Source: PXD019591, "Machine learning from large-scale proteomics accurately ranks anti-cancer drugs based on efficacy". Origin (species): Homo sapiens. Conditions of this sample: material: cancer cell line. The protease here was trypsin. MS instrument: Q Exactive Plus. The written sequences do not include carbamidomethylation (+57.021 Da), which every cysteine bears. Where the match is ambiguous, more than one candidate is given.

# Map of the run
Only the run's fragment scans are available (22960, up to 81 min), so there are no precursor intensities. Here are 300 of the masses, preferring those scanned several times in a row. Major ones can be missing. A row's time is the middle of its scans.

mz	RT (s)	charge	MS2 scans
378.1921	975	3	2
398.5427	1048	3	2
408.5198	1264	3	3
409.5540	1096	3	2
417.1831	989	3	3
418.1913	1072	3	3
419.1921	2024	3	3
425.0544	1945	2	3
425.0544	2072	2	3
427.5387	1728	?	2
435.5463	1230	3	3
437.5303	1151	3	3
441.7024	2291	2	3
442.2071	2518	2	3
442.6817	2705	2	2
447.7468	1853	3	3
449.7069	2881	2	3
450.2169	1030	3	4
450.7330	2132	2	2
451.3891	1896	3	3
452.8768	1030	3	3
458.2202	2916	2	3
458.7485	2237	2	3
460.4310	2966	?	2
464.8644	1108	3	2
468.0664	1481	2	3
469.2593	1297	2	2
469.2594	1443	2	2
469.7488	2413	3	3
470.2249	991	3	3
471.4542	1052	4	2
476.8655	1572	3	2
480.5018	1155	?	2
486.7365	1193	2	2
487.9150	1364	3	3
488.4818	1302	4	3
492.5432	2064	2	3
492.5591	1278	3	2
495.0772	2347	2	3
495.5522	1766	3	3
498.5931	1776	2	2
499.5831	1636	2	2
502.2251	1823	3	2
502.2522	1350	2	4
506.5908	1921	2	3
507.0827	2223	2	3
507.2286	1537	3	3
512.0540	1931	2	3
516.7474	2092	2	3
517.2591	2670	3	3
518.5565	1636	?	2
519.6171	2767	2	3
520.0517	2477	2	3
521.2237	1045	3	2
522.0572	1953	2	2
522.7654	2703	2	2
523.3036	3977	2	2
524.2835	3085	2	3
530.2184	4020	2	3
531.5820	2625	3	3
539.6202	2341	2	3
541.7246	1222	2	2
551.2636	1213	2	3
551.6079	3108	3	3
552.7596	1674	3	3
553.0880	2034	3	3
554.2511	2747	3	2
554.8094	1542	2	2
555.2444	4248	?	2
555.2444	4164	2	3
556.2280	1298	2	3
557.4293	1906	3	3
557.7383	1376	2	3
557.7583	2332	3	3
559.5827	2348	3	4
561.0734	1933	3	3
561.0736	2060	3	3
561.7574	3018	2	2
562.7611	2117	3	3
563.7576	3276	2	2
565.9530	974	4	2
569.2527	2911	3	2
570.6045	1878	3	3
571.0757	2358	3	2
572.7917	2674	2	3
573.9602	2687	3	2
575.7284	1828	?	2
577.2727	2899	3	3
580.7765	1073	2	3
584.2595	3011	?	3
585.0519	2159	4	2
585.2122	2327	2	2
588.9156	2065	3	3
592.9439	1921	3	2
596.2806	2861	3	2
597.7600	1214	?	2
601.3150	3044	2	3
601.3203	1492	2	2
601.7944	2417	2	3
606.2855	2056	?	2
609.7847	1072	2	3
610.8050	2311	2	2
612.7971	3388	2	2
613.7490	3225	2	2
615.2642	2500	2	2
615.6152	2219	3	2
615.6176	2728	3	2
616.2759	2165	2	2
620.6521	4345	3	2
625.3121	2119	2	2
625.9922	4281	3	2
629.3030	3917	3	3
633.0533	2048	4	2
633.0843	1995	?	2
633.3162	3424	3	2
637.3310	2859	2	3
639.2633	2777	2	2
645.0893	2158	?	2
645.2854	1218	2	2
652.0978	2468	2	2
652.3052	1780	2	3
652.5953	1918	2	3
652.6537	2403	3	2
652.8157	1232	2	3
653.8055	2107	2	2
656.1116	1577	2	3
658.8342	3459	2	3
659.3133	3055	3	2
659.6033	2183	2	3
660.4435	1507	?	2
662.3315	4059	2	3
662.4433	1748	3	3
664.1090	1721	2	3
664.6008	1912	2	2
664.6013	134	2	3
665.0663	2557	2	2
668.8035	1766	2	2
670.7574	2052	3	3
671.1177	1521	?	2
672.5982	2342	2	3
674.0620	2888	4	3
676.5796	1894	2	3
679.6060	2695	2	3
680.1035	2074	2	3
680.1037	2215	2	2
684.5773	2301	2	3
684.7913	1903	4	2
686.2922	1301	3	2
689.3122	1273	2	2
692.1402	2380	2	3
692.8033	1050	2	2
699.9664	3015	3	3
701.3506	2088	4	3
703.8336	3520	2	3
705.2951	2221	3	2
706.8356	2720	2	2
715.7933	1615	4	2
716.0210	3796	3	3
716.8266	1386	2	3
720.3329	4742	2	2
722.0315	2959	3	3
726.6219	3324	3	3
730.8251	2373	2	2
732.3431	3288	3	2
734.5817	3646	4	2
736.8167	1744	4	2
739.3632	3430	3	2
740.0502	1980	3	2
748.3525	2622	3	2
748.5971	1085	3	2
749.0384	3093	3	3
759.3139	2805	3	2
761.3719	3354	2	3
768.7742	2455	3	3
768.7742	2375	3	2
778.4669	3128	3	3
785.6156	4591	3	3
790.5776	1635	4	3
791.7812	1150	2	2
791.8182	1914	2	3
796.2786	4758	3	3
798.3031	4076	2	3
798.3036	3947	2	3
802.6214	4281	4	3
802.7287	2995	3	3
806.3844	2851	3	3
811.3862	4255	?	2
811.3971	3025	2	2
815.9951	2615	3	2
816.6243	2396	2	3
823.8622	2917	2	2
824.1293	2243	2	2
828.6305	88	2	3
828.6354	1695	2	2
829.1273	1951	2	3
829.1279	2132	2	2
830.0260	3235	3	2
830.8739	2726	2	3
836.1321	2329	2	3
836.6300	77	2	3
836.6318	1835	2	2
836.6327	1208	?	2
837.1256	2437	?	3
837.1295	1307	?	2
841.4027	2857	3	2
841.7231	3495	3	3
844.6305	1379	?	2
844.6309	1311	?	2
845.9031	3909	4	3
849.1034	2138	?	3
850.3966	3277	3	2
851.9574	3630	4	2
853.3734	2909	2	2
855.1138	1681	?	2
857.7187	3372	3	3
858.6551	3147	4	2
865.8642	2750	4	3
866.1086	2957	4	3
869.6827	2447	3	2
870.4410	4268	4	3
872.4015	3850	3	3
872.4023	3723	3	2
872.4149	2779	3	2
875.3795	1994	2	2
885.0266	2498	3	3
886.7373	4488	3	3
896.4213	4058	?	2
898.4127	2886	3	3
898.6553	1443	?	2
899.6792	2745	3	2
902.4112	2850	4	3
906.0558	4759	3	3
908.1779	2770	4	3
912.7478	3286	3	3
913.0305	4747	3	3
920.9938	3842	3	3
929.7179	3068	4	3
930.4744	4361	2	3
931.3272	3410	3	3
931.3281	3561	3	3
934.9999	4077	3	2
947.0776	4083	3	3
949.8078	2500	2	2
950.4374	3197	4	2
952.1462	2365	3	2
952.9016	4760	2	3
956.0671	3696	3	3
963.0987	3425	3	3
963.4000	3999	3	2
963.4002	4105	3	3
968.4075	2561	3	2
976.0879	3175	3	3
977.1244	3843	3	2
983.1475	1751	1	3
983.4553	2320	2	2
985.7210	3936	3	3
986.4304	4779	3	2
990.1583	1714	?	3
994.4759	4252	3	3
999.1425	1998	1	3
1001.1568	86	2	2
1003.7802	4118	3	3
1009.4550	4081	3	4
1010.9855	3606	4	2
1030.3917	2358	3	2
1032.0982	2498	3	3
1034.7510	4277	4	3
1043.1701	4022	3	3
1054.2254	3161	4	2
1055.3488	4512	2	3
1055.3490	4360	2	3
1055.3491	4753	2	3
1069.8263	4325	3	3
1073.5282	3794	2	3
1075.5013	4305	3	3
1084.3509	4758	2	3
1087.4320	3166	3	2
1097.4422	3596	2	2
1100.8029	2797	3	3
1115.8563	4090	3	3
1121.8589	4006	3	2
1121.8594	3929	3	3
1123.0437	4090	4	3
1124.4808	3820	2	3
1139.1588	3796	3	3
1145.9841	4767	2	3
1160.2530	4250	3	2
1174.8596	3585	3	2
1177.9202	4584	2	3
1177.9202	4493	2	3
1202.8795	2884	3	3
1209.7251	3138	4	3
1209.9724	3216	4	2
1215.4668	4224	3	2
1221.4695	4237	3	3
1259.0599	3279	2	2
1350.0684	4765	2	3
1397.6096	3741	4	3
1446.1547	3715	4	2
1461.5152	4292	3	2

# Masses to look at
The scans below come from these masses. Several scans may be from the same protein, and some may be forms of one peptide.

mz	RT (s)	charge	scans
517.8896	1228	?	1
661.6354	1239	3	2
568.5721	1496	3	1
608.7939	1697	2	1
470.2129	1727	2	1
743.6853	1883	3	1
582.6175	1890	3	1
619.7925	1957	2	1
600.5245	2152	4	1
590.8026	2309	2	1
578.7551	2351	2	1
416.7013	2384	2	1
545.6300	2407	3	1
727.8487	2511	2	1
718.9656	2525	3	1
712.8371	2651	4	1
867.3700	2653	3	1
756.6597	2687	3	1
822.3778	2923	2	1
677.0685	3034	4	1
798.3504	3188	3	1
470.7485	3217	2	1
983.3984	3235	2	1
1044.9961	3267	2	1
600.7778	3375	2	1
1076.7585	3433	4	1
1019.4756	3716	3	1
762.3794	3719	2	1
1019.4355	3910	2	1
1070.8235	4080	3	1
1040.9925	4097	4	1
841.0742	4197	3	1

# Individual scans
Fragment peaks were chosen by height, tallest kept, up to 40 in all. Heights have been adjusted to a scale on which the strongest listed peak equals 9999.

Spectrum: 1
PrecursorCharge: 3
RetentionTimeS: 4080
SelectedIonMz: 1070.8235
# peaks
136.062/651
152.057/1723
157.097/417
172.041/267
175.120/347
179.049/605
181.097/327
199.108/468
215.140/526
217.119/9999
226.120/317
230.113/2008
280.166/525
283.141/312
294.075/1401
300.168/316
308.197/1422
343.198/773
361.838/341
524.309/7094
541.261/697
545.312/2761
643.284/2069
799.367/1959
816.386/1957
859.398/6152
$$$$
Best match: unassigned

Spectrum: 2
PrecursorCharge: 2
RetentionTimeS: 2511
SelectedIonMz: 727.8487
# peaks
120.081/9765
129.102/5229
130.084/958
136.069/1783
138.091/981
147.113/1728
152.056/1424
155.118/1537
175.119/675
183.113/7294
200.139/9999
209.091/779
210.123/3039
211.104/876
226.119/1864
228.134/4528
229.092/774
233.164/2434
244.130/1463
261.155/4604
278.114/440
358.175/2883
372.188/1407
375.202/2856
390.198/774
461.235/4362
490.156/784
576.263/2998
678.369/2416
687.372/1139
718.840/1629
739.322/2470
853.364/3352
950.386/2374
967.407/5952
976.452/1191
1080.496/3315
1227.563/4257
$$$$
Best match: QVFLNNYDAENK
Posterior probability: 99%
Lower-ranked matches: -
Peak identities: F immonium at 120.081; y1-H2O at 129.102; y1-NH3 at 130.084; y1 at 147.113; a2 at 200.139; b2-H2O at 210.123; b2-NH3 at 211.104; b2 at 228.134; NN internal at 229.092; y2-NH3 at 244.130; y2 at 261.155; NY internal at 278.114; b3-NH3 at 358.175; y3-H2O at 372.188; b3 at 375.202; y3 at 390.198; y4 at 461.235; y5 at 576.263; precursor-H2O++ at 718.840; y6 at 739.322; y7 at 853.364; y8-NH3 at 950.386; y8 at 967.407; b8-H2O at 976.452; y9 at 1080.496; y10 at 1227.563

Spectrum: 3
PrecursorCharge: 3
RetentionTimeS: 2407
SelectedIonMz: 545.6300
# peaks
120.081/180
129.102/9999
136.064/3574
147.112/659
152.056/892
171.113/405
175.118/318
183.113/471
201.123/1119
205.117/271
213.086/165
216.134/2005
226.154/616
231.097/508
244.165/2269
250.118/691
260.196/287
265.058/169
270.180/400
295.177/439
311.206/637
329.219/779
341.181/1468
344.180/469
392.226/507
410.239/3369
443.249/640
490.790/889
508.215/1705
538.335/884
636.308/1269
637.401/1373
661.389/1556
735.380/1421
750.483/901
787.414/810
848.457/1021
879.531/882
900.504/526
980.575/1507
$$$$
Best match: SKLEVTEIVKPS[+79.9663]PK
Posterior probability: 99%
Lower-ranked matches: -
Peak identities: y1-H2O at 129.102; y1 at 147.112; VT-H2O internal at 183.113; VT internal at 201.123; TE-H2O internal at 213.086; b2 at 216.134; y2-H2O at 226.154; TE internal at 231.097; y2 at 244.165; PS[+79.9663] internal at 265.058; b3-H2O at 311.206; b3 at 329.219; TEI internal at 344.180; y4-H3PO4 at 410.239; LEVT internal at 443.249; y9-H3PO4++ at 490.790; y4 at 508.215; y5-H3PO4 at 538.335; y5 at 636.308; y6-H3PO4 at 637.401; y12-H3PO4++ at 661.389; y6 at 735.380; y7-H3PO4 at 750.483; b7 at 787.414; y7 at 848.457; y8-H3PO4 at 879.531; b8 at 900.504; y9-H3PO4 at 980.575

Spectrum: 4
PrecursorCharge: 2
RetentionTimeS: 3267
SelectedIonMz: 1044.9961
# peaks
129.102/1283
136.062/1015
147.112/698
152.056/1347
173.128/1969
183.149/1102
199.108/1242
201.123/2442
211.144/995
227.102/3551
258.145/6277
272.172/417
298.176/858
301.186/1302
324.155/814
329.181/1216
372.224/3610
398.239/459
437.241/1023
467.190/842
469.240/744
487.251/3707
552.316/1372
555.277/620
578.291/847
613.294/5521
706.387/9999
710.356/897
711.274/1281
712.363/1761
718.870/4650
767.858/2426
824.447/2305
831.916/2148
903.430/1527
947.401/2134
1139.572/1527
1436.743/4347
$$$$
Best match: SLGAPEPLSGEQLVGS[+79.9663]PQDK
Posterior probability: 90%
Lower-ranked matches: -
Peak identities: y1-H2O at 129.102; y1 at 147.112; a2 at 173.128; PL-CO internal at 183.149; PE-CO internal at 199.108; b2 at 201.123; PL internal at 211.144; PE internal at 227.102; b3 at 258.145; PLS internal at 298.176; a4 at 301.186; PEP internal at 324.155; b4 at 329.181; QLVG internal at 398.239; PEPL internal at 437.241; y4-H2O at 469.240; y4 at 487.251; b6 at 555.277; y6-H3PO4 at 613.294; y6 at 711.274; y7-H3PO4 at 712.363; y14-H3PO4++ at 718.870; y14++ at 767.858; y16-H3PO4++ at 831.916; y11-H3PO4 at 1139.572; y14-H3PO4 at 1436.743

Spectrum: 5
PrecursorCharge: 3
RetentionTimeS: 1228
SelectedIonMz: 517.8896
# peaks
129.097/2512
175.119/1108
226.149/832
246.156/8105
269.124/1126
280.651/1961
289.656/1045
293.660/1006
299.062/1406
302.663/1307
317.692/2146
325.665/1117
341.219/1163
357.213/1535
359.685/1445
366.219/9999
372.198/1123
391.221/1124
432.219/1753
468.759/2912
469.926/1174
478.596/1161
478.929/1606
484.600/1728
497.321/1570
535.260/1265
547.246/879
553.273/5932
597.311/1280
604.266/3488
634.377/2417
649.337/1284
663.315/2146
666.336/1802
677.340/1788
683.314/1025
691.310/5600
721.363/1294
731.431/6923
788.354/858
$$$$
Best match: AGSRPQS[+79.9663]PSGDADAR
Posterior probability: 99%
Lower-ranked matches: -
Peak identities: y1 at 175.119; y2 at 246.156; b4 at 372.198; y4 at 432.219; y5 at 547.246; b6 at 597.311; y6 at 604.266; y13-H3PO4++ at 663.315; b7-H3PO4 at 666.336; y8 at 788.354

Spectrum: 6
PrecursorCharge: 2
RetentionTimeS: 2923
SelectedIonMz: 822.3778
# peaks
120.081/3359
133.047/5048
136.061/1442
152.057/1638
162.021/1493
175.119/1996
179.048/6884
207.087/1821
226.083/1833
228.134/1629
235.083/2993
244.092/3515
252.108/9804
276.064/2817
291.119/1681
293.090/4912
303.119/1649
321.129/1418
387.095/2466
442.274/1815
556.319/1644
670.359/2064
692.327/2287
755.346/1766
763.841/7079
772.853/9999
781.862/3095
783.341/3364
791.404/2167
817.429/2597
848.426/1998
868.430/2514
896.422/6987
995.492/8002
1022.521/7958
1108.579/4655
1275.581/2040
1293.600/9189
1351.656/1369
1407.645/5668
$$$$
Best match: FGPDTQHLVLNENC
Posterior probability: 90%
Lower-ranked matches: -
Peak identities: F immonium at 120.081; y1 at 179.048; y2-NH3 at 276.064; y2 at 293.090; a7 at 755.346; b7 at 783.341; a8 at 868.430; b8 at 896.422; b9 at 995.492; b10 at 1108.579; b12 at 1351.656

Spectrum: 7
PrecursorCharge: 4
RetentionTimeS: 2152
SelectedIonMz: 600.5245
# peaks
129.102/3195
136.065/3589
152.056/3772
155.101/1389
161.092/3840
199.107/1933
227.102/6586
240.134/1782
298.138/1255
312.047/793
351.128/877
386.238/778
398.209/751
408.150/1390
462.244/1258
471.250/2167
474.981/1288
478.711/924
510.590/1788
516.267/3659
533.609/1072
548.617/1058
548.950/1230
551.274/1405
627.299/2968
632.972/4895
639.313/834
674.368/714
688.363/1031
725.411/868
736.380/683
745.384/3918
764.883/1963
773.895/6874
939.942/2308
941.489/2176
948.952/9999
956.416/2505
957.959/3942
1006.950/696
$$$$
Best match: KEKPELSEPSHLNGPSS[+79.9663]DPEAA
Posterior probability: 50%
Lower-ranked matches: KEKPELSEPSHLNGPS[+79.9663]SDPEAA 35%
Too few site-determining ions to place the modification firmly.
Peak identities under the best match: y2 at 161.092; b2-H2O at 240.134; PEA internal at 298.138; b3 at 386.238; b8-H2O++ at 462.244; b8++ at 471.250; b14+++ at 516.267; b15+++ at 548.617; b15+++ isotope at 548.950; b12++ at 688.363; b6 at 725.411; b13-H2O++ at 736.380; b13++ at 745.384; b14-H2O++ at 764.883; b14++ at 773.895; b8 at 941.489; b18-H3PO4++ at 957.959; b18++ at 1006.950

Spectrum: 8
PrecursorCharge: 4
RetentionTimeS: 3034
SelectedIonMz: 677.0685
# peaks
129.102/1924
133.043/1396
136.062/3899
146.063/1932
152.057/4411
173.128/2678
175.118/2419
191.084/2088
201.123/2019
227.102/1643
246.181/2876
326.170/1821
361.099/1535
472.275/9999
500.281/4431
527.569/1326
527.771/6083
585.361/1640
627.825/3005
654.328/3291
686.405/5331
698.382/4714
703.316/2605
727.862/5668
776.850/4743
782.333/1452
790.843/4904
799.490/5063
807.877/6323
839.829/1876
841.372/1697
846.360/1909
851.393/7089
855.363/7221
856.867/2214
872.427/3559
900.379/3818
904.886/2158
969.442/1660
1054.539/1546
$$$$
Best match: KALS[+79.9663]SLHGDDQDSEDEVLTIPEVK
Posterior probability: 35%
Lower-ranked matches: KALSS[+79.9663]LHGDDQDSEDEVLTIPEVK 30%; KALSSLHGDDQDS[+79.9663]EDEVLTIPEVK 20%
Too few site-determining ions to place the modification firmly.
Peak identities under the best match: y1-H2O at 129.102; y2 at 246.181; PEV internal at 326.170; y4 at 472.275; y5 at 585.361; y11-NH3++ at 627.825; y6 at 686.405; b15-H3PO4++ at 790.843; y7 at 799.490; b15++ at 839.829; b16-H3PO4++ at 855.363

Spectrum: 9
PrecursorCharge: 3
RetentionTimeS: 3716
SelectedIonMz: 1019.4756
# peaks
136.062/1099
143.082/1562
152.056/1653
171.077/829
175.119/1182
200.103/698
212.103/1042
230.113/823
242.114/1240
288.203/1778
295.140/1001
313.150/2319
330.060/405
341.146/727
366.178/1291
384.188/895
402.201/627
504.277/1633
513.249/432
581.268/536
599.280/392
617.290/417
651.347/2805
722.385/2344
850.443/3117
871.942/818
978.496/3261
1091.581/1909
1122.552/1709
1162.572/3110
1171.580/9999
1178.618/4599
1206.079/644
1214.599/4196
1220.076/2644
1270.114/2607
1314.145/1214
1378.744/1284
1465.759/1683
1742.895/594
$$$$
Best match: AASTAQSPGMNLSHS[+79.9663]ASSLSLQQAFSELR
Posterior probability: 85%
Lower-ranked matches: AASTAQSPGMNLSHSAS[+79.9663]SLSLQQAFSELR 5%; AASTAQSPGMNLS[+79.9663]HSASSLSLQQAFSELR 5%
Too few site-determining ions to place the modification firmly.
Peak identities under the best match: b2 at 143.082; y1 at 175.119; AQ internal at 200.103; b3-H2O at 212.103; b3 at 230.113; SPG internal at 242.114; y2 at 288.203; b4-H2O at 313.150; b5-H2O at 384.188; b5 at 402.201; y4 at 504.277; PGMNL internal at 513.249; b7-H2O at 599.280; b7 at 617.290; y5 at 651.347; y6 at 722.385; y7 at 850.443; y16-H3PO4++ at 871.942; y8 at 978.496; y9 at 1091.581; y22-H3PO4++ at 1171.580; y10 at 1178.618; y12 at 1378.744; y13 at 1465.759; y16-H3PO4 at 1742.895

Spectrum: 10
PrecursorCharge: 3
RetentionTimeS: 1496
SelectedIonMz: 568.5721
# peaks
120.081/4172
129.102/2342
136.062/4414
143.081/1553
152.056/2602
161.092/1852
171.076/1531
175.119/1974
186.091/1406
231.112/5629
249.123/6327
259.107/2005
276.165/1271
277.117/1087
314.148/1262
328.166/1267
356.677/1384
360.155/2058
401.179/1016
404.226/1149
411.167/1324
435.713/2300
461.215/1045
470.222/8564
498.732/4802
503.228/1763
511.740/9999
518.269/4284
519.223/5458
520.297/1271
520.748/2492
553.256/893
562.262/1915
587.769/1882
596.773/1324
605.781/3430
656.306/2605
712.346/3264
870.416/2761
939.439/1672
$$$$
Best match: EFTSTTS[+79.9663]GTGHNQTR
Posterior probability: 98%
Lower-ranked matches: -
Peak identities: F immonium at 120.081; y1 at 175.119; a2 at 249.123; b2-H2O at 259.107; y2 at 276.165; b2 at 277.117; y5++ at 328.166; y6++ at 356.677; b3-H2O at 360.155; y3 at 404.226; y8++ at 435.713; y9-H3PO4++ at 470.222; y4 at 518.269; y10-H3PO4++ at 520.748; y6 at 712.346; y8 at 870.416; y9-H3PO4 at 939.439

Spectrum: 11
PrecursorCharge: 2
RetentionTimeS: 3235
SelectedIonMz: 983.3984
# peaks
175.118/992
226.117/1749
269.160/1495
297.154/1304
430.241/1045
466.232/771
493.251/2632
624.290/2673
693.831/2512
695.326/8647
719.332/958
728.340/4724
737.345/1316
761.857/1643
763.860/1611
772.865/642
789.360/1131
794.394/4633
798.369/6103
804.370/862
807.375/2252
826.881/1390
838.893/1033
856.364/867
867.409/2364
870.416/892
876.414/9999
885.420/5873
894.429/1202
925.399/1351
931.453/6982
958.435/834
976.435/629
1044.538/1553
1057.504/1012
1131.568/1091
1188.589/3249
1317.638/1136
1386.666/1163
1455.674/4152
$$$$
Best match: VGS[+79.9663]ASS[+79.9663]EGSIHVAMGNFR
Posterior probability: 95%
Lower-ranked matches: -
Peak identities: y1 at 175.118; b3-H3PO4 at 226.117; b4-H3PO4 at 297.154; y4 at 493.251; y5 at 624.290; y13-H3PO4++ at 693.831; y6 at 695.326; y14-H3PO4++ at 737.345; y15-H3PO4++ at 772.865; y7 at 794.394; y16-H3PO4++ at 856.364; y8 at 931.453; y9 at 1044.538; y10 at 1131.568; y11 at 1188.589; y12 at 1317.638

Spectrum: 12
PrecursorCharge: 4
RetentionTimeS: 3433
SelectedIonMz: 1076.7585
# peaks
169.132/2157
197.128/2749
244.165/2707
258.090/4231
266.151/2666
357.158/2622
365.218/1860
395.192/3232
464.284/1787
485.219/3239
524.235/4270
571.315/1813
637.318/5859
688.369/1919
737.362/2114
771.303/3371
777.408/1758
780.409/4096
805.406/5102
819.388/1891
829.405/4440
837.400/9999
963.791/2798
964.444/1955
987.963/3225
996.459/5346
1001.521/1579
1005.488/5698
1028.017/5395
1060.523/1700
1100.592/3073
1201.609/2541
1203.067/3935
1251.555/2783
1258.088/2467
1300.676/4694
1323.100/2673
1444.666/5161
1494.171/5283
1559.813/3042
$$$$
Best match: not identified

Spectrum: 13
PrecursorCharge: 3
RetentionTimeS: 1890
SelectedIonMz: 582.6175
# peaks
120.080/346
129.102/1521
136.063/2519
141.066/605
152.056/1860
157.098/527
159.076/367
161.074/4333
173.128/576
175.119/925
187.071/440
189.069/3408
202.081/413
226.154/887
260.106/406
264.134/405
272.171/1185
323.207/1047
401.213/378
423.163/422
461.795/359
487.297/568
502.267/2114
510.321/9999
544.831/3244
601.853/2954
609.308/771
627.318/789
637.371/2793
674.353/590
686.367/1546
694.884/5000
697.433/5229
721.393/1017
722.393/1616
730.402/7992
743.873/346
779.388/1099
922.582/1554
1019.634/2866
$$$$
Best match: GMADANS[+79.9663]PPKPLSKPR
Posterior probability: 99%
Lower-ranked matches: -
Peak identities: AD-CO internal at 159.076; a2 at 161.074; y1 at 175.119; AD internal at 187.071; b2 at 189.069; PK internal at 226.154; b3 at 260.106; y2 at 272.171; PPK internal at 323.207; y8++ at 461.795; y4 at 487.297; y9++ at 510.321; y10-H3PO4++ at 544.831; y11-H3PO4++ at 601.853; y12-H3PO4++ at 637.371; y13-H3PO4++ at 694.884; y6 at 697.433; y14-H3PO4++ at 730.402; y13++ at 743.873; y14++ at 779.388; y8 at 922.582; y9 at 1019.634

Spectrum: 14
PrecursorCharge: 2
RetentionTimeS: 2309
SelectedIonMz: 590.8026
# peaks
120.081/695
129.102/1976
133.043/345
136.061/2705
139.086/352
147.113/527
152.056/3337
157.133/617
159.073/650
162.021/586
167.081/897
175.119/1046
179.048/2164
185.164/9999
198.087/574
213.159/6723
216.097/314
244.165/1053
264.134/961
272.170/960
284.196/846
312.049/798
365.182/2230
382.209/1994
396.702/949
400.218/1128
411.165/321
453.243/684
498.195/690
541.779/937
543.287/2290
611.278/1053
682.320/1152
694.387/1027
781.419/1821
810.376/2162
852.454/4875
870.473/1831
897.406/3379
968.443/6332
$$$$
Best match: VLASGAALSS[+79.9663]PK
Posterior probability: 80%
Lower-ranked matches: VLASGAALS[+79.9663]SPK 15%
Too few site-determining ions to place the modification firmly.
Peak identities under the best match: y1-H2O at 129.102; y1 at 147.113; a2 at 185.164; ASG-H2O internal at 198.087; b2 at 213.159; ASG internal at 216.097; y2 at 244.165; b3 at 284.196; y4-H3PO4 at 400.218; y3 at 411.165; y4 at 498.195; y5 at 611.278; y6 at 682.320; y8 at 810.376; y10-H3PO4 at 870.473; y9 at 897.406; y10 at 968.443

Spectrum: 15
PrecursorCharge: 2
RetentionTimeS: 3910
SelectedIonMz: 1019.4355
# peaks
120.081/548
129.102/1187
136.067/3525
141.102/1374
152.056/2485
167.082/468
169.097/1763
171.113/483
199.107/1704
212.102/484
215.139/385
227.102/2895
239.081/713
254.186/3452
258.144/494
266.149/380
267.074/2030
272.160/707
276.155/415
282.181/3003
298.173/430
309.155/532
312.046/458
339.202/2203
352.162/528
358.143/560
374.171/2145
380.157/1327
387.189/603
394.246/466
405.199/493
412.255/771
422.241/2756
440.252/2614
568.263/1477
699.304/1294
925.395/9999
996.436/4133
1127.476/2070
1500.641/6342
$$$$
Best match: S[+79.9663]VIGTPEFMAPEMYEEK
Posterior probability: 99%
Lower-ranked matches: -
Peak identities: F immonium at 120.081; y1-H2O at 129.102; b2-H3PO4 at 169.097; IG internal at 171.113; TP internal at 199.107; PE internal at 227.102; a2 at 239.081; y2-H2O at 258.144; b2 at 267.074; IGT internal at 272.160; y2 at 276.155; b3-H3PO4 at 282.181; b4-H3PO4 at 339.202; a3 at 352.162; PEM internal at 358.143; PEF internal at 374.171; b3 at 380.157; y3-H2O at 387.189; y3 at 405.199; b5-H3PO4 at 440.252; y4 at 568.263; y5 at 699.304; y7 at 925.395; y8 at 996.436; y9 at 1127.476; y12 at 1500.641

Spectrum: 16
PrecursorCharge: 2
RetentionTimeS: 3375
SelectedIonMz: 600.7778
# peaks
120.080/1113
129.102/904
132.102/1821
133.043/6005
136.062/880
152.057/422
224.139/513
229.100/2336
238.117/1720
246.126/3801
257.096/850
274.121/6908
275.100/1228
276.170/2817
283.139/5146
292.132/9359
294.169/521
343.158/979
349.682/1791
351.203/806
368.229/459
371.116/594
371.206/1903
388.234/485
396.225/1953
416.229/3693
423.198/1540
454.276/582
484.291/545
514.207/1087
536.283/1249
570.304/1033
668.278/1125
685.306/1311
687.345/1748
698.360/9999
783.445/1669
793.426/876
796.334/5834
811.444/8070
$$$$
Best match: KFS[+79.9663]APGQLCI
Posterior probability: 99%
Lower-ranked matches: -
Peak identities: F immonium at 120.080; y1 at 132.102; C(cam) immonium at 133.043; y2-H2O at 274.121; b2 at 276.170; PGQ internal at 283.139; y2 at 292.132; b7-H3PO4++ at 349.682; PGQL internal at 396.225; b4-H3PO4 at 416.229; b4 at 514.207; b6-H3PO4 at 570.304; b6 at 668.278; y6 at 687.345; b7-H3PO4 at 698.360; b7 at 796.334; b8-H3PO4 at 811.444

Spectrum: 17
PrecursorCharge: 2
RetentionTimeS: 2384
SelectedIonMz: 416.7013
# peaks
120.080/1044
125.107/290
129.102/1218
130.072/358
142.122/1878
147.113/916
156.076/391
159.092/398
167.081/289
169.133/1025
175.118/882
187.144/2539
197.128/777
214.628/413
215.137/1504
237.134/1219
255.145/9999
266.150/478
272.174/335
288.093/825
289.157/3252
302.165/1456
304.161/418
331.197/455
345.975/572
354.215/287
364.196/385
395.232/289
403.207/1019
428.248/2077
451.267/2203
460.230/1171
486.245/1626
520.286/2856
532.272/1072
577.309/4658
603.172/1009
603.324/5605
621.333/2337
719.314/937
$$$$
Best match: ITS[+79.9663]PVHV
Posterior probability: 98%
Lower-ranked matches: -
Peak identities: a2 at 187.144; b2-H2O at 197.128; b2 at 215.137; y2-H2O at 237.134; y2 at 255.145; y3 at 354.215; y4 at 451.267; y5-H3PO4 at 520.286; y6-H3PO4 at 621.333; y6 at 719.314

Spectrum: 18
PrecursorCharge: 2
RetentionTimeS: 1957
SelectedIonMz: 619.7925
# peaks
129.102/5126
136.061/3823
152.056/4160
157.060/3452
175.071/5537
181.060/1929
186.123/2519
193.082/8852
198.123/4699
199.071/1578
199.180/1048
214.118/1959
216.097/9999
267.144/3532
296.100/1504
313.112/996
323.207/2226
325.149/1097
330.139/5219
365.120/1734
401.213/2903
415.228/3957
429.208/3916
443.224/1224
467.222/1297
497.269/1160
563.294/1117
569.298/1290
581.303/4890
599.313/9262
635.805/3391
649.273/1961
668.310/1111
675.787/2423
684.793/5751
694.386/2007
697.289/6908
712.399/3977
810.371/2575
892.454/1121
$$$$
Best match: SQNVIPSS[+79.9663]AQK
Posterior probability: 80%
Lower-ranked matches: SQNVIPS[+79.9663]SAQK 5%
Too few site-determining ions to place the modification firmly.
Peak identities under the best match: y1-H2O at 129.102; b2-NH3 at 199.071; b2 at 216.097; b3-NH3 at 313.112; b3 at 330.139; a4 at 401.213; y4-H3PO4 at 415.228; b4 at 429.208; y6-H3PO4 at 599.313; y6 at 697.289; y7-H3PO4 at 712.399; y7 at 810.371

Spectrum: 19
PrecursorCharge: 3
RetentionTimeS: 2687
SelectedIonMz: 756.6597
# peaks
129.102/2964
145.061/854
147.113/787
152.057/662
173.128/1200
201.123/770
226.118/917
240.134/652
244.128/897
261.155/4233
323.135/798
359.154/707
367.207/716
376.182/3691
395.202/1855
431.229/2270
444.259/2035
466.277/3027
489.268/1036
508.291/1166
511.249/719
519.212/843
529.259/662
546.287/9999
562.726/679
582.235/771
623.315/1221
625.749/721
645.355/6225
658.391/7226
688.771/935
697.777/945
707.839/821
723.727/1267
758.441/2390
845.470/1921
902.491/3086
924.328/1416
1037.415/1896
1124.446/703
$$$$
Best match: ISGHLDS[+79.9663]DDDSGSGSLVGIDNK
Posterior probability: 95%
Lower-ranked matches: -
Peak identities: y1-H2O at 129.102; SG internal at 145.061; y1 at 147.113; a2 at 173.128; b2 at 201.123; b3-H2O at 240.134; y2-NH3 at 244.128; y2 at 261.155; y3-NH3 at 359.154; a4 at 367.207; y3 at 376.182; b4 at 395.202; y4 at 489.268; b5 at 508.291; b10-H3PO4++ at 519.212; y5-NH3 at 529.259; y5 at 546.287; b11-H3PO4++ at 562.726; b6 at 623.315; y6 at 645.355; y7 at 758.441; y8 at 845.470; y9 at 902.491; b10-H3PO4 at 1037.415; b11-H3PO4 at 1124.446

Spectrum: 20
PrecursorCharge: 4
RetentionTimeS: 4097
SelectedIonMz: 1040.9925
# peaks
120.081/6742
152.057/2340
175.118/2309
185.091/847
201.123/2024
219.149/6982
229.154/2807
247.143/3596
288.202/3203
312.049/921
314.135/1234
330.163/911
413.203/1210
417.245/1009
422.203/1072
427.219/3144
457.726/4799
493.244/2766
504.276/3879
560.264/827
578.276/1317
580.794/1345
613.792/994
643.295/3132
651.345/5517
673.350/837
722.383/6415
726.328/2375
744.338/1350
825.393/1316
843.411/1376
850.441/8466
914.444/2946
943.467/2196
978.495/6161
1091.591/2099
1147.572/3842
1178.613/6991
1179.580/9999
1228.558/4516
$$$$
Best match: VFPSEITDTVAASTAQSPGM[+15.9949]NLSHSAS[+79.9663]SLSLQQAFSELR
Posterior probability: 30%
Lower-ranked matches: VFPSEITDTVAASTAQSPGM[+15.9949]NLSHS[+79.9663]ASSLSLQQAFSELR 25%; VFPSEITDTVAASTAQSPGM[+15.9949]NLS[+79.9663]HSASSLSLQQAFSELR 20%; VFPSEITDTVAASTAQSPGM[+15.9949]NLSHSASS[+79.9663]LSLQQAFSELR 15%
Too few site-determining ions to place the modification firmly.
Peak identities under the best match: F immonium at 120.081; y1 at 175.118; PS internal at 185.091; TV internal at 201.123; a2 at 219.149; b2 at 247.143; y2 at 288.202; PSE internal at 314.135; SEI internal at 330.163; y3 at 417.245; PSEI internal at 427.219; y4 at 504.276; b5 at 560.264; y17+++ at 643.295; y5 at 651.345; b6 at 673.350; y6 at 722.383; y7 at 850.441; y8 at 978.495; y9 at 1091.591; y10 at 1178.613; y22-H3PO4++ at 1179.580; y22++ at 1228.558

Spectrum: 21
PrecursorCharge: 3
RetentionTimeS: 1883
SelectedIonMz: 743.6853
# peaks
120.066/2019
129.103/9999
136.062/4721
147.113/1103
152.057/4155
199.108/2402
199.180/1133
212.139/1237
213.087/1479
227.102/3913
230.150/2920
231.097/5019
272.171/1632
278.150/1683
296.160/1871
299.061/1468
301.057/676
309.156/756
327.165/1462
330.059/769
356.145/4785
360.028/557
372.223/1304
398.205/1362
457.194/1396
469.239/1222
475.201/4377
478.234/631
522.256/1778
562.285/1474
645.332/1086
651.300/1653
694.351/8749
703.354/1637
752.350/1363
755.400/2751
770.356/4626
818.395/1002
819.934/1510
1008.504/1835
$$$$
Best match: TKPTQAAGPSS[+79.9663]PQKPPTPEET
Posterior probability: 55%
Lower-ranked matches: TKPTQAAGPS[+79.9663]SPQKPPTPEET 30%
Too few site-determining ions to place the modification firmly.
Peak identities under the best match: y1 at 120.066; b2-H2O at 212.139; b2 at 230.150; y2-H2O at 231.097; PPT-H2O internal at 278.150; PPT internal at 296.160; PTQ-H2O internal at 309.156; PTQ internal at 327.165; PEE internal at 356.145; PTQA internal at 398.205; y4-H2O at 457.194; PTQAA internal at 469.239; y4 at 475.201; PPTPE internal at 522.256; y10++ at 562.285; PPTPEE internal at 651.300; y7-H2O at 752.350; b8 at 755.400; y7 at 770.356; b16-H2O++ at 818.395; b11-H3PO4 at 1008.504

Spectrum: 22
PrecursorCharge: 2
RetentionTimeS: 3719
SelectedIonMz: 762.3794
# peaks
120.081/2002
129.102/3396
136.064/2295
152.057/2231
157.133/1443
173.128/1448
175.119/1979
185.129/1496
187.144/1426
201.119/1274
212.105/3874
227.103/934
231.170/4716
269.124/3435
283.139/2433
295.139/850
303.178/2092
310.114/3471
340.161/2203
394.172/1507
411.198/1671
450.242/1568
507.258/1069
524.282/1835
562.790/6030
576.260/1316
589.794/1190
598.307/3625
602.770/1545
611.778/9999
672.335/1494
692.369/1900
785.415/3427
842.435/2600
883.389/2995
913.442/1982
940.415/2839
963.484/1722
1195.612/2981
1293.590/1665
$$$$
Best match: KT[+79.9663]PESFLGPNAALV
Posterior probability: 70%
Lower-ranked matches: KTPES[+79.9663]FLGPNAALV 25%
Too few site-determining ions to place the modification firmly.
Peak identities under the best match: F immonium at 120.081; AL-CO internal at 157.133; AL internal at 185.129; PN internal at 212.105; PE internal at 227.103; y2 at 231.170; GPN internal at 269.124; PNA internal at 283.139; b2 at 310.114; GPNA internal at 340.161; b11-H3PO4++ at 562.790; b10++ at 576.260; b12-H3PO4++ at 598.307; b11-H2O++ at 602.770; b11++ at 611.778; b6-H3PO4 at 672.335; b7-H3PO4 at 785.415; b8-H3PO4 at 842.435; b7 at 883.389; b8 at 940.415; b12-H3PO4 at 1195.612; b12 at 1293.590

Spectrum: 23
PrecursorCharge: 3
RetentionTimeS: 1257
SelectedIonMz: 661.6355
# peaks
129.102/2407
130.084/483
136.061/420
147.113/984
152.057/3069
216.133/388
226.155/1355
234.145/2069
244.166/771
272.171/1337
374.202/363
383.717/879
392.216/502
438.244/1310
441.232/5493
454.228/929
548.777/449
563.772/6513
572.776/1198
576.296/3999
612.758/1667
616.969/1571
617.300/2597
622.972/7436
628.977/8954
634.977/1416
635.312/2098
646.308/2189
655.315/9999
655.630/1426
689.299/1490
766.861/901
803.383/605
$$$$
Best match: RVQRPEDASGGSS[+79.9663]PSGTSK
Posterior probability: 80%
Lower-ranked matches: RVQRPEDASGGS[+79.9663]SPSGTSK 10%
Too few site-determining ions to place the modification firmly.
Peak identities under the best match: y1-H2O at 129.102; y1-NH3 at 130.084; y1 at 147.113; y2-H2O at 216.133; y2 at 234.145; y4-H2O at 374.202; b6++ at 383.717; y4 at 392.216; b7++ at 441.232; b10++ at 548.777; y6 at 576.296; precursor-H3PO4+++ at 628.977; b13-H3PO4++ at 655.315; precursor-H2O+++ at 655.630

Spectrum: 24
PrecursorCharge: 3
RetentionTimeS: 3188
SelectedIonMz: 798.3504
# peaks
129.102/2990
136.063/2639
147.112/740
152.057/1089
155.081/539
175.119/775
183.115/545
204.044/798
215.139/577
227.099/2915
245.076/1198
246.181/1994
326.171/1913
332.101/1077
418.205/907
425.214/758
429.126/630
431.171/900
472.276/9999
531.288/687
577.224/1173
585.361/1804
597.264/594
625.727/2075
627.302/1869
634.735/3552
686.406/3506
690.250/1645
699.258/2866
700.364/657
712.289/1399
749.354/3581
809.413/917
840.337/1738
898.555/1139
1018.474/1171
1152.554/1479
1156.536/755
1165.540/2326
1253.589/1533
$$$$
Best match: SSLHGDDQDS[+79.9663]EDEVLTIPEVK
Posterior probability: 99%
Lower-ranked matches: -
Peak identities: y1-H2O at 129.102; y1 at 147.112; LT internal at 215.139; ED internal at 245.076; y2 at 246.181; PEV internal at 326.171; b4 at 425.214; y4 at 472.276; b11-H3PO4++ at 577.224; y5 at 585.361; b6 at 597.264; b12-H3PO4++ at 634.735; y6 at 686.406; b13-H3PO4++ at 699.258; b7 at 712.289; b8 at 840.337; y8 at 898.555

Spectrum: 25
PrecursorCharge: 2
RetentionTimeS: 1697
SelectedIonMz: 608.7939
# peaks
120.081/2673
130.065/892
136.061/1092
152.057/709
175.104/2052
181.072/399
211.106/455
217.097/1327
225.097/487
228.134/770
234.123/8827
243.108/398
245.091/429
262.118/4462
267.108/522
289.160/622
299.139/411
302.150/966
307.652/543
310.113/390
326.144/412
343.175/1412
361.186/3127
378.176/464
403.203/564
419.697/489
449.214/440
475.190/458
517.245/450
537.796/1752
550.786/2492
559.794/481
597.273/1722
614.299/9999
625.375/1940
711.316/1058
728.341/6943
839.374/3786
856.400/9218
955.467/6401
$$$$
Best match: NFVQNPNNNR
Posterior probability: 99%
Lower-ranked matches: -
Peak identities: F immonium at 120.081; VQ internal at 228.134; a2 at 234.123; QN internal at 243.108; b2-NH3 at 245.091; b2 at 262.118; y2 at 289.160; y5-NH3++ at 299.139; y5++ at 307.652; NPN internal at 326.144; b3-H2O at 343.175; b3 at 361.186; y3 at 403.203; y4 at 517.245; y5-NH3 at 597.273; y5 at 614.299; y6-NH3 at 711.316; y6 at 728.341; y7-NH3 at 839.374; y7 at 856.400; y8 at 955.467

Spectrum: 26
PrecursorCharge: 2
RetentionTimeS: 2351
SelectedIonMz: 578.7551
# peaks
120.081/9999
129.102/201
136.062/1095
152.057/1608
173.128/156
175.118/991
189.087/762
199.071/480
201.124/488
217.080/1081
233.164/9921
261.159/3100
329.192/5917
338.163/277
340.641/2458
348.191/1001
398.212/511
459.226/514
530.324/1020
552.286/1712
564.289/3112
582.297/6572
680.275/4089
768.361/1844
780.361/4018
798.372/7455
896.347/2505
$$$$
Best match: FLSEPSS[+79.9663]PGR
Posterior probability: 95%
Lower-ranked matches: -
Peak identities: F immonium at 120.081; LS-CO internal at 173.128; y1 at 175.118; SE-CO internal at 189.087; SE-H2O internal at 199.071; LS internal at 201.124; SE internal at 217.080; a2 at 233.164; b2 at 261.159; y3 at 329.192; y6++ at 340.641; b3 at 348.191; y4-H3PO4 at 398.212; b4-H2O at 459.226; y6-H3PO4 at 582.297; y6 at 680.275; y8-H3PO4 at 798.372; y8 at 896.347

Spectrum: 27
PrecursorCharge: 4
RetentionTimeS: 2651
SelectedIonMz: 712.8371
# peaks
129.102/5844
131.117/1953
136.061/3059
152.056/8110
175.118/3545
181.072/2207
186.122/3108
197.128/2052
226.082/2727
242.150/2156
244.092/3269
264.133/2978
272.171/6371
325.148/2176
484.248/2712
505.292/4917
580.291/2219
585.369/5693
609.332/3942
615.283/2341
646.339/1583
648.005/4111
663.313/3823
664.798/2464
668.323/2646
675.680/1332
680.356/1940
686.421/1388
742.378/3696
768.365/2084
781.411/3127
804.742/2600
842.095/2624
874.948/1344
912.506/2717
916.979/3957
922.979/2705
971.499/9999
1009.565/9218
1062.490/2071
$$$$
Best match: QDVVGKT[+79.9663]PPSTTVGSHS[+79.9663]PPETPVLTR isolated at M+1
Posterior probability: 55%
Lower-ranked matches: QDVVGKT[+79.9663]PPSTTVGS[+79.9663]HSPPETPVLTR isolated at M+1 20%
Too few site-determining ions to place the modification firmly.
Peak identities under the best match: y1 at 175.118; y3-H2O++ at 186.122; PV internal at 197.128; b2-H2O at 226.082; b2 at 244.092; b3-H2O at 325.148; y5 at 585.369; b6-H2O at 609.332; y13-H3PO4++ at 680.356; y6 at 686.421; y8 at 912.506; y18-H3PO4++ at 922.979; y19-H3PO4++ at 971.499; y9 at 1009.565

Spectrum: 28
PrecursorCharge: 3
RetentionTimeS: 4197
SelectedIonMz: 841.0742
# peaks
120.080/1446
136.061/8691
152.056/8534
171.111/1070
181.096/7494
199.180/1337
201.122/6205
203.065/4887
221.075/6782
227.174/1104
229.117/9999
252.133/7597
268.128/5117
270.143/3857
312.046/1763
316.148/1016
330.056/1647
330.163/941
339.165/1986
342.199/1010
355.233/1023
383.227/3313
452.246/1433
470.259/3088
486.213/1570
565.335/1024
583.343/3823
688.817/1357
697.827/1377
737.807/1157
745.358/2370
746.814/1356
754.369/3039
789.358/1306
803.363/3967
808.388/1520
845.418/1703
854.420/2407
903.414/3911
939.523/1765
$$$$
Best match: VEEAS[+79.9663]PGRPSSVDTLLSPTALIDS
Posterior probability: 90%
Lower-ranked matches: -
Peak identities: a2 at 201.122; y2-H2O at 203.065; y2 at 221.075; b2 at 229.117; PTA-H2O internal at 252.133; PTA internal at 270.143; y3-H2O at 316.148; a3 at 330.163; LID internal at 342.199; PTAL internal at 383.227; PSSVD internal at 486.213; b14-H3PO4++ at 697.827; b14-H2O++ at 737.807; b14++ at 746.814; b15-H3PO4++ at 754.369; b15++ at 803.363; b8-H3PO4 at 808.388; b17-H3PO4++ at 854.420; b17++ at 903.414

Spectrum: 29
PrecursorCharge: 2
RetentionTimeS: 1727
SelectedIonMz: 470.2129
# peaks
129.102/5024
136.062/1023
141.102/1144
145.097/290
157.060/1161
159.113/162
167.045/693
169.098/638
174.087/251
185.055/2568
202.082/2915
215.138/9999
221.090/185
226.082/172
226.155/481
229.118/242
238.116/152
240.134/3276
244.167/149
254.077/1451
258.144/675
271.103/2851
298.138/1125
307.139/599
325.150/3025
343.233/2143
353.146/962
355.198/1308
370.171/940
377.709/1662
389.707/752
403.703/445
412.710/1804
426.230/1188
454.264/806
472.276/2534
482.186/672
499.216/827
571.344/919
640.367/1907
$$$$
Best match: SNS[+79.9663]VEKPV
Posterior probability: 99%
Lower-ranked matches: -
Peak identities: a2 at 174.087; b2-NH3 at 185.055; b2 at 202.082; y2 at 215.138; KP internal at 226.155; VE internal at 229.118; EK-H2O internal at 240.134; EK internal at 258.144; b3-H3PO4 at 271.103; y3 at 343.233; EKP internal at 355.198; b4-H3PO4 at 370.171; y7-H3PO4++ at 377.709; y4-H2O at 454.264; y4 at 472.276; b5-H3PO4 at 499.216; y5 at 571.344; y6-H3PO4 at 640.367

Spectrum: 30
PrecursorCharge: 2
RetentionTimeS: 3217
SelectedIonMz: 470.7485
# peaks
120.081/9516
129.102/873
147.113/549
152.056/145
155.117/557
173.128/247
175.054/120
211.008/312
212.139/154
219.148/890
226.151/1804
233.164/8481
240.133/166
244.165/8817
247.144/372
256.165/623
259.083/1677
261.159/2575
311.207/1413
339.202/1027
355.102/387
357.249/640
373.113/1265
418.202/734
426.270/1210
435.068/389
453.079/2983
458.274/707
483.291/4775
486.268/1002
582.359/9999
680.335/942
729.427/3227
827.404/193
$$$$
Best match: LFVGS[+79.9663]IPK
Posterior probability: 99%
Lower-ranked matches: -
Peak identities: F immonium at 120.081; y1-H2O at 129.102; y1 at 147.113; FV-CO internal at 219.148; a2 at 233.164; y2 at 244.165; FV internal at 247.144; b2 at 261.159; y3 at 357.249; y4-H3PO4 at 426.270; y5-H3PO4 at 483.291; b5-H3PO4 at 486.268; y6-H3PO4 at 582.359; y6 at 680.335; y7-H3PO4 at 729.427; y7 at 827.404

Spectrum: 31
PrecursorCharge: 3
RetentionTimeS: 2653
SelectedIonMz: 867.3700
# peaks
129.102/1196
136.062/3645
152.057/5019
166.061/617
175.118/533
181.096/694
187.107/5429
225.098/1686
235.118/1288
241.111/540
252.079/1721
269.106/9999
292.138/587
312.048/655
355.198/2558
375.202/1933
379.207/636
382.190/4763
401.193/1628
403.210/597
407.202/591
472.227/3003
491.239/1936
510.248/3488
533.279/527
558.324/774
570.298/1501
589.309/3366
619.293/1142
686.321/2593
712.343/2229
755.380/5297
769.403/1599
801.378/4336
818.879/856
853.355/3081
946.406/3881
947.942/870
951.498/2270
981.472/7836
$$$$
Best match: no peptide assigned

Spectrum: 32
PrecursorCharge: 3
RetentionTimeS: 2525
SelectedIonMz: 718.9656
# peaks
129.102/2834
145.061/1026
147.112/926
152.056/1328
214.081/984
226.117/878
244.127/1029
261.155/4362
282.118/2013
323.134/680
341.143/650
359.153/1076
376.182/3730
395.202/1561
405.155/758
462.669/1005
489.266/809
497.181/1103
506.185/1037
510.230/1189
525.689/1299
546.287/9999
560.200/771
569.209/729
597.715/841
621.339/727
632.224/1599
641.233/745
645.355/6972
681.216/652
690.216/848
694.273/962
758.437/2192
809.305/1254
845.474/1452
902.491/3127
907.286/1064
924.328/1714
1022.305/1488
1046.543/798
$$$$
Relative to scan 19, the neutral mass is about 113.08 Da lighter. The peaks in common include scan 19's y2, y3, y4, y5, y6, y7, y8 and y9. Shifted by that mass: that scan's b4 to 282.118 (b3 here), b5 to 395.202 (b4 here), b6 to 510.230 (b5 here).
Best match: SGHLDS[+79.9663]DDDSGSGSLVGIDNK
Posterior probability: 99%
Lower-ranked matches: -
Peak identities: y1-H2O at 129.102; b2 at 145.061; y1 at 147.112; y2-NH3 at 244.127; y2 at 261.155; b3 at 282.118; y3-NH3 at 359.153; y3 at 376.182; b4 at 395.202; b8-H3PO4++ at 405.155; b9-H3PO4++ at 462.669; y4 at 489.266; b10-H3PO4++ at 506.185; b5 at 510.230; y5 at 546.287; y6 at 645.355; b14-H2O++ at 690.216; b7-H3PO4 at 694.273; y7 at 758.437; b8-H3PO4 at 809.305; y8 at 845.474; y9 at 902.491; b8 at 907.286; b9-H3PO4 at 924.328; b9 at 1022.305; y11 at 1046.543

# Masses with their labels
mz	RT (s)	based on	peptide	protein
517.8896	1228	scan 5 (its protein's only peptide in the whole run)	AGSRPQS[+79.9663]PSGDADAR	KBTBD11 (rests on one peptide)
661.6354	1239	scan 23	RVQRPEDASGGSS[+79.9663]PSGTSK (site uncertain)	EVL
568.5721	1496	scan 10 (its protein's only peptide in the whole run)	EFTSTTS[+79.9663]GTGHNQTR	ADGRE5 (rests on one peptide)
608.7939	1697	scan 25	NFVQNPNNNR	TTC1
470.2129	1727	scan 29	SNS[+79.9663]VEKPV	EVL
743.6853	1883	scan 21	TKPTQAAGPSS[+79.9663]PQKPPTPEET (site uncertain)	XRCC1
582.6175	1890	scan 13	GMADANS[+79.9663]PPKPLSKPR	DNMT1
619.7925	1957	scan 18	SQNVIPSS[+79.9663]AQK (site uncertain)	CENPC
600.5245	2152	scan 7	KEKPELSEPSHLNGPSS[+79.9663]DPEAA (site uncertain)	WNK1
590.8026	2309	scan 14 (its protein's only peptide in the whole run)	VLASGAALSS[+79.9663]PK (site uncertain)	GPBP1L1 (rests on one peptide)
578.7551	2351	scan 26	FLSEPSS[+79.9663]PGR	VIRMA
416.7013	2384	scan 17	ITS[+79.9663]PVHV	NFATC1
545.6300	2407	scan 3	SKLEVTEIVKPS[+79.9663]PK	RBBP6
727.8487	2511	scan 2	QVFLNNYDAENK	PRTN3
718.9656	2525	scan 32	SGHLDS[+79.9663]DDDSGSGSLVGIDNK	TSC22D4
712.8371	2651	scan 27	QDVVGKT[+79.9663]PPSTTVGSHS[+79.9663]PPETPVLTR isolated at M+1 (uncertain)	ZMYND8, if the peptide is right
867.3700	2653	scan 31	unknown	-
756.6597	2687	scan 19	ISGHLDS[+79.9663]DDDSGSGSLVGIDNK	TSC22D4
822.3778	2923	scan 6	FGPDTQHLVLNENC	ELAC2
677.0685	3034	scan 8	KALS[+79.9663]SLHGDDQDSEDEVLTIPEVK (site uncertain)	IGF2R
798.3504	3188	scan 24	SSLHGDDQDS[+79.9663]EDEVLTIPEVK	IGF2R
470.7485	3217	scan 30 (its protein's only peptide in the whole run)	LFVGS[+79.9663]IPK	SYNCRIP (or a close relative) (rests on one peptide)
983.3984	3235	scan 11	VGS[+79.9663]ASS[+79.9663]EGSIHVAMGNFR	RASAL3
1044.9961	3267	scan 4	SLGAPEPLSGEQLVGS[+79.9663]PQDK	ERCC6L
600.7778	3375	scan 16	KFS[+79.9663]APGQLCI	WNK1
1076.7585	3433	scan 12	unknown	-
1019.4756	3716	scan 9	AASTAQSPGMNLSHS[+79.9663]ASSLSLQQAFSELR (site uncertain)	WNK1
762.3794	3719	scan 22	KT[+79.9663]PESFLGPNAALV (site uncertain)	EPN1 (or a close relative)
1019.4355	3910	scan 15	S[+79.9663]VIGTPEFMAPEMYEEK	WNK1 (or a close relative)
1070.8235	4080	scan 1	unknown	-
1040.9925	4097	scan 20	VFPSEITDTVAASTAQSPGM[+15.9949]NLSHSAS[+79.9663]SLSLQQAFSELR (site uncertain)	WNK1
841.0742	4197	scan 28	VEEAS[+79.9663]PGRPSSVDTLLSPTALIDS	HSF1

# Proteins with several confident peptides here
- Scans 7, 9, 15, 16 and 20: 5 peptides of Serine/threonine-protein kinase WNK1 (WNK1, Q9H4A3). These scans cover residues 382-398, 1273-1311, 1996-2017 and 2284-2293 of its 2382 residues. 1 of the peptides could also come from a close relative.
- Scans 8 and 24: 2 peptides of Cation-independent mannose-6-phosphate receptor (IGF2R, P11717). These scans cover residues 2397-2420 of its 2491 residues.
- Scans 19 and 32: 2 peptides of TSC22 domain family protein 4 (TSC22D4, Q9Y3Q8). These scans cover residues 300-321 of its 395 residues.
- Scans 23 and 29: 2 peptides of Ena/VASP-like protein (EVL, Q9UI08). These scans cover residues 234-252 and 329-336 of its 416 residues.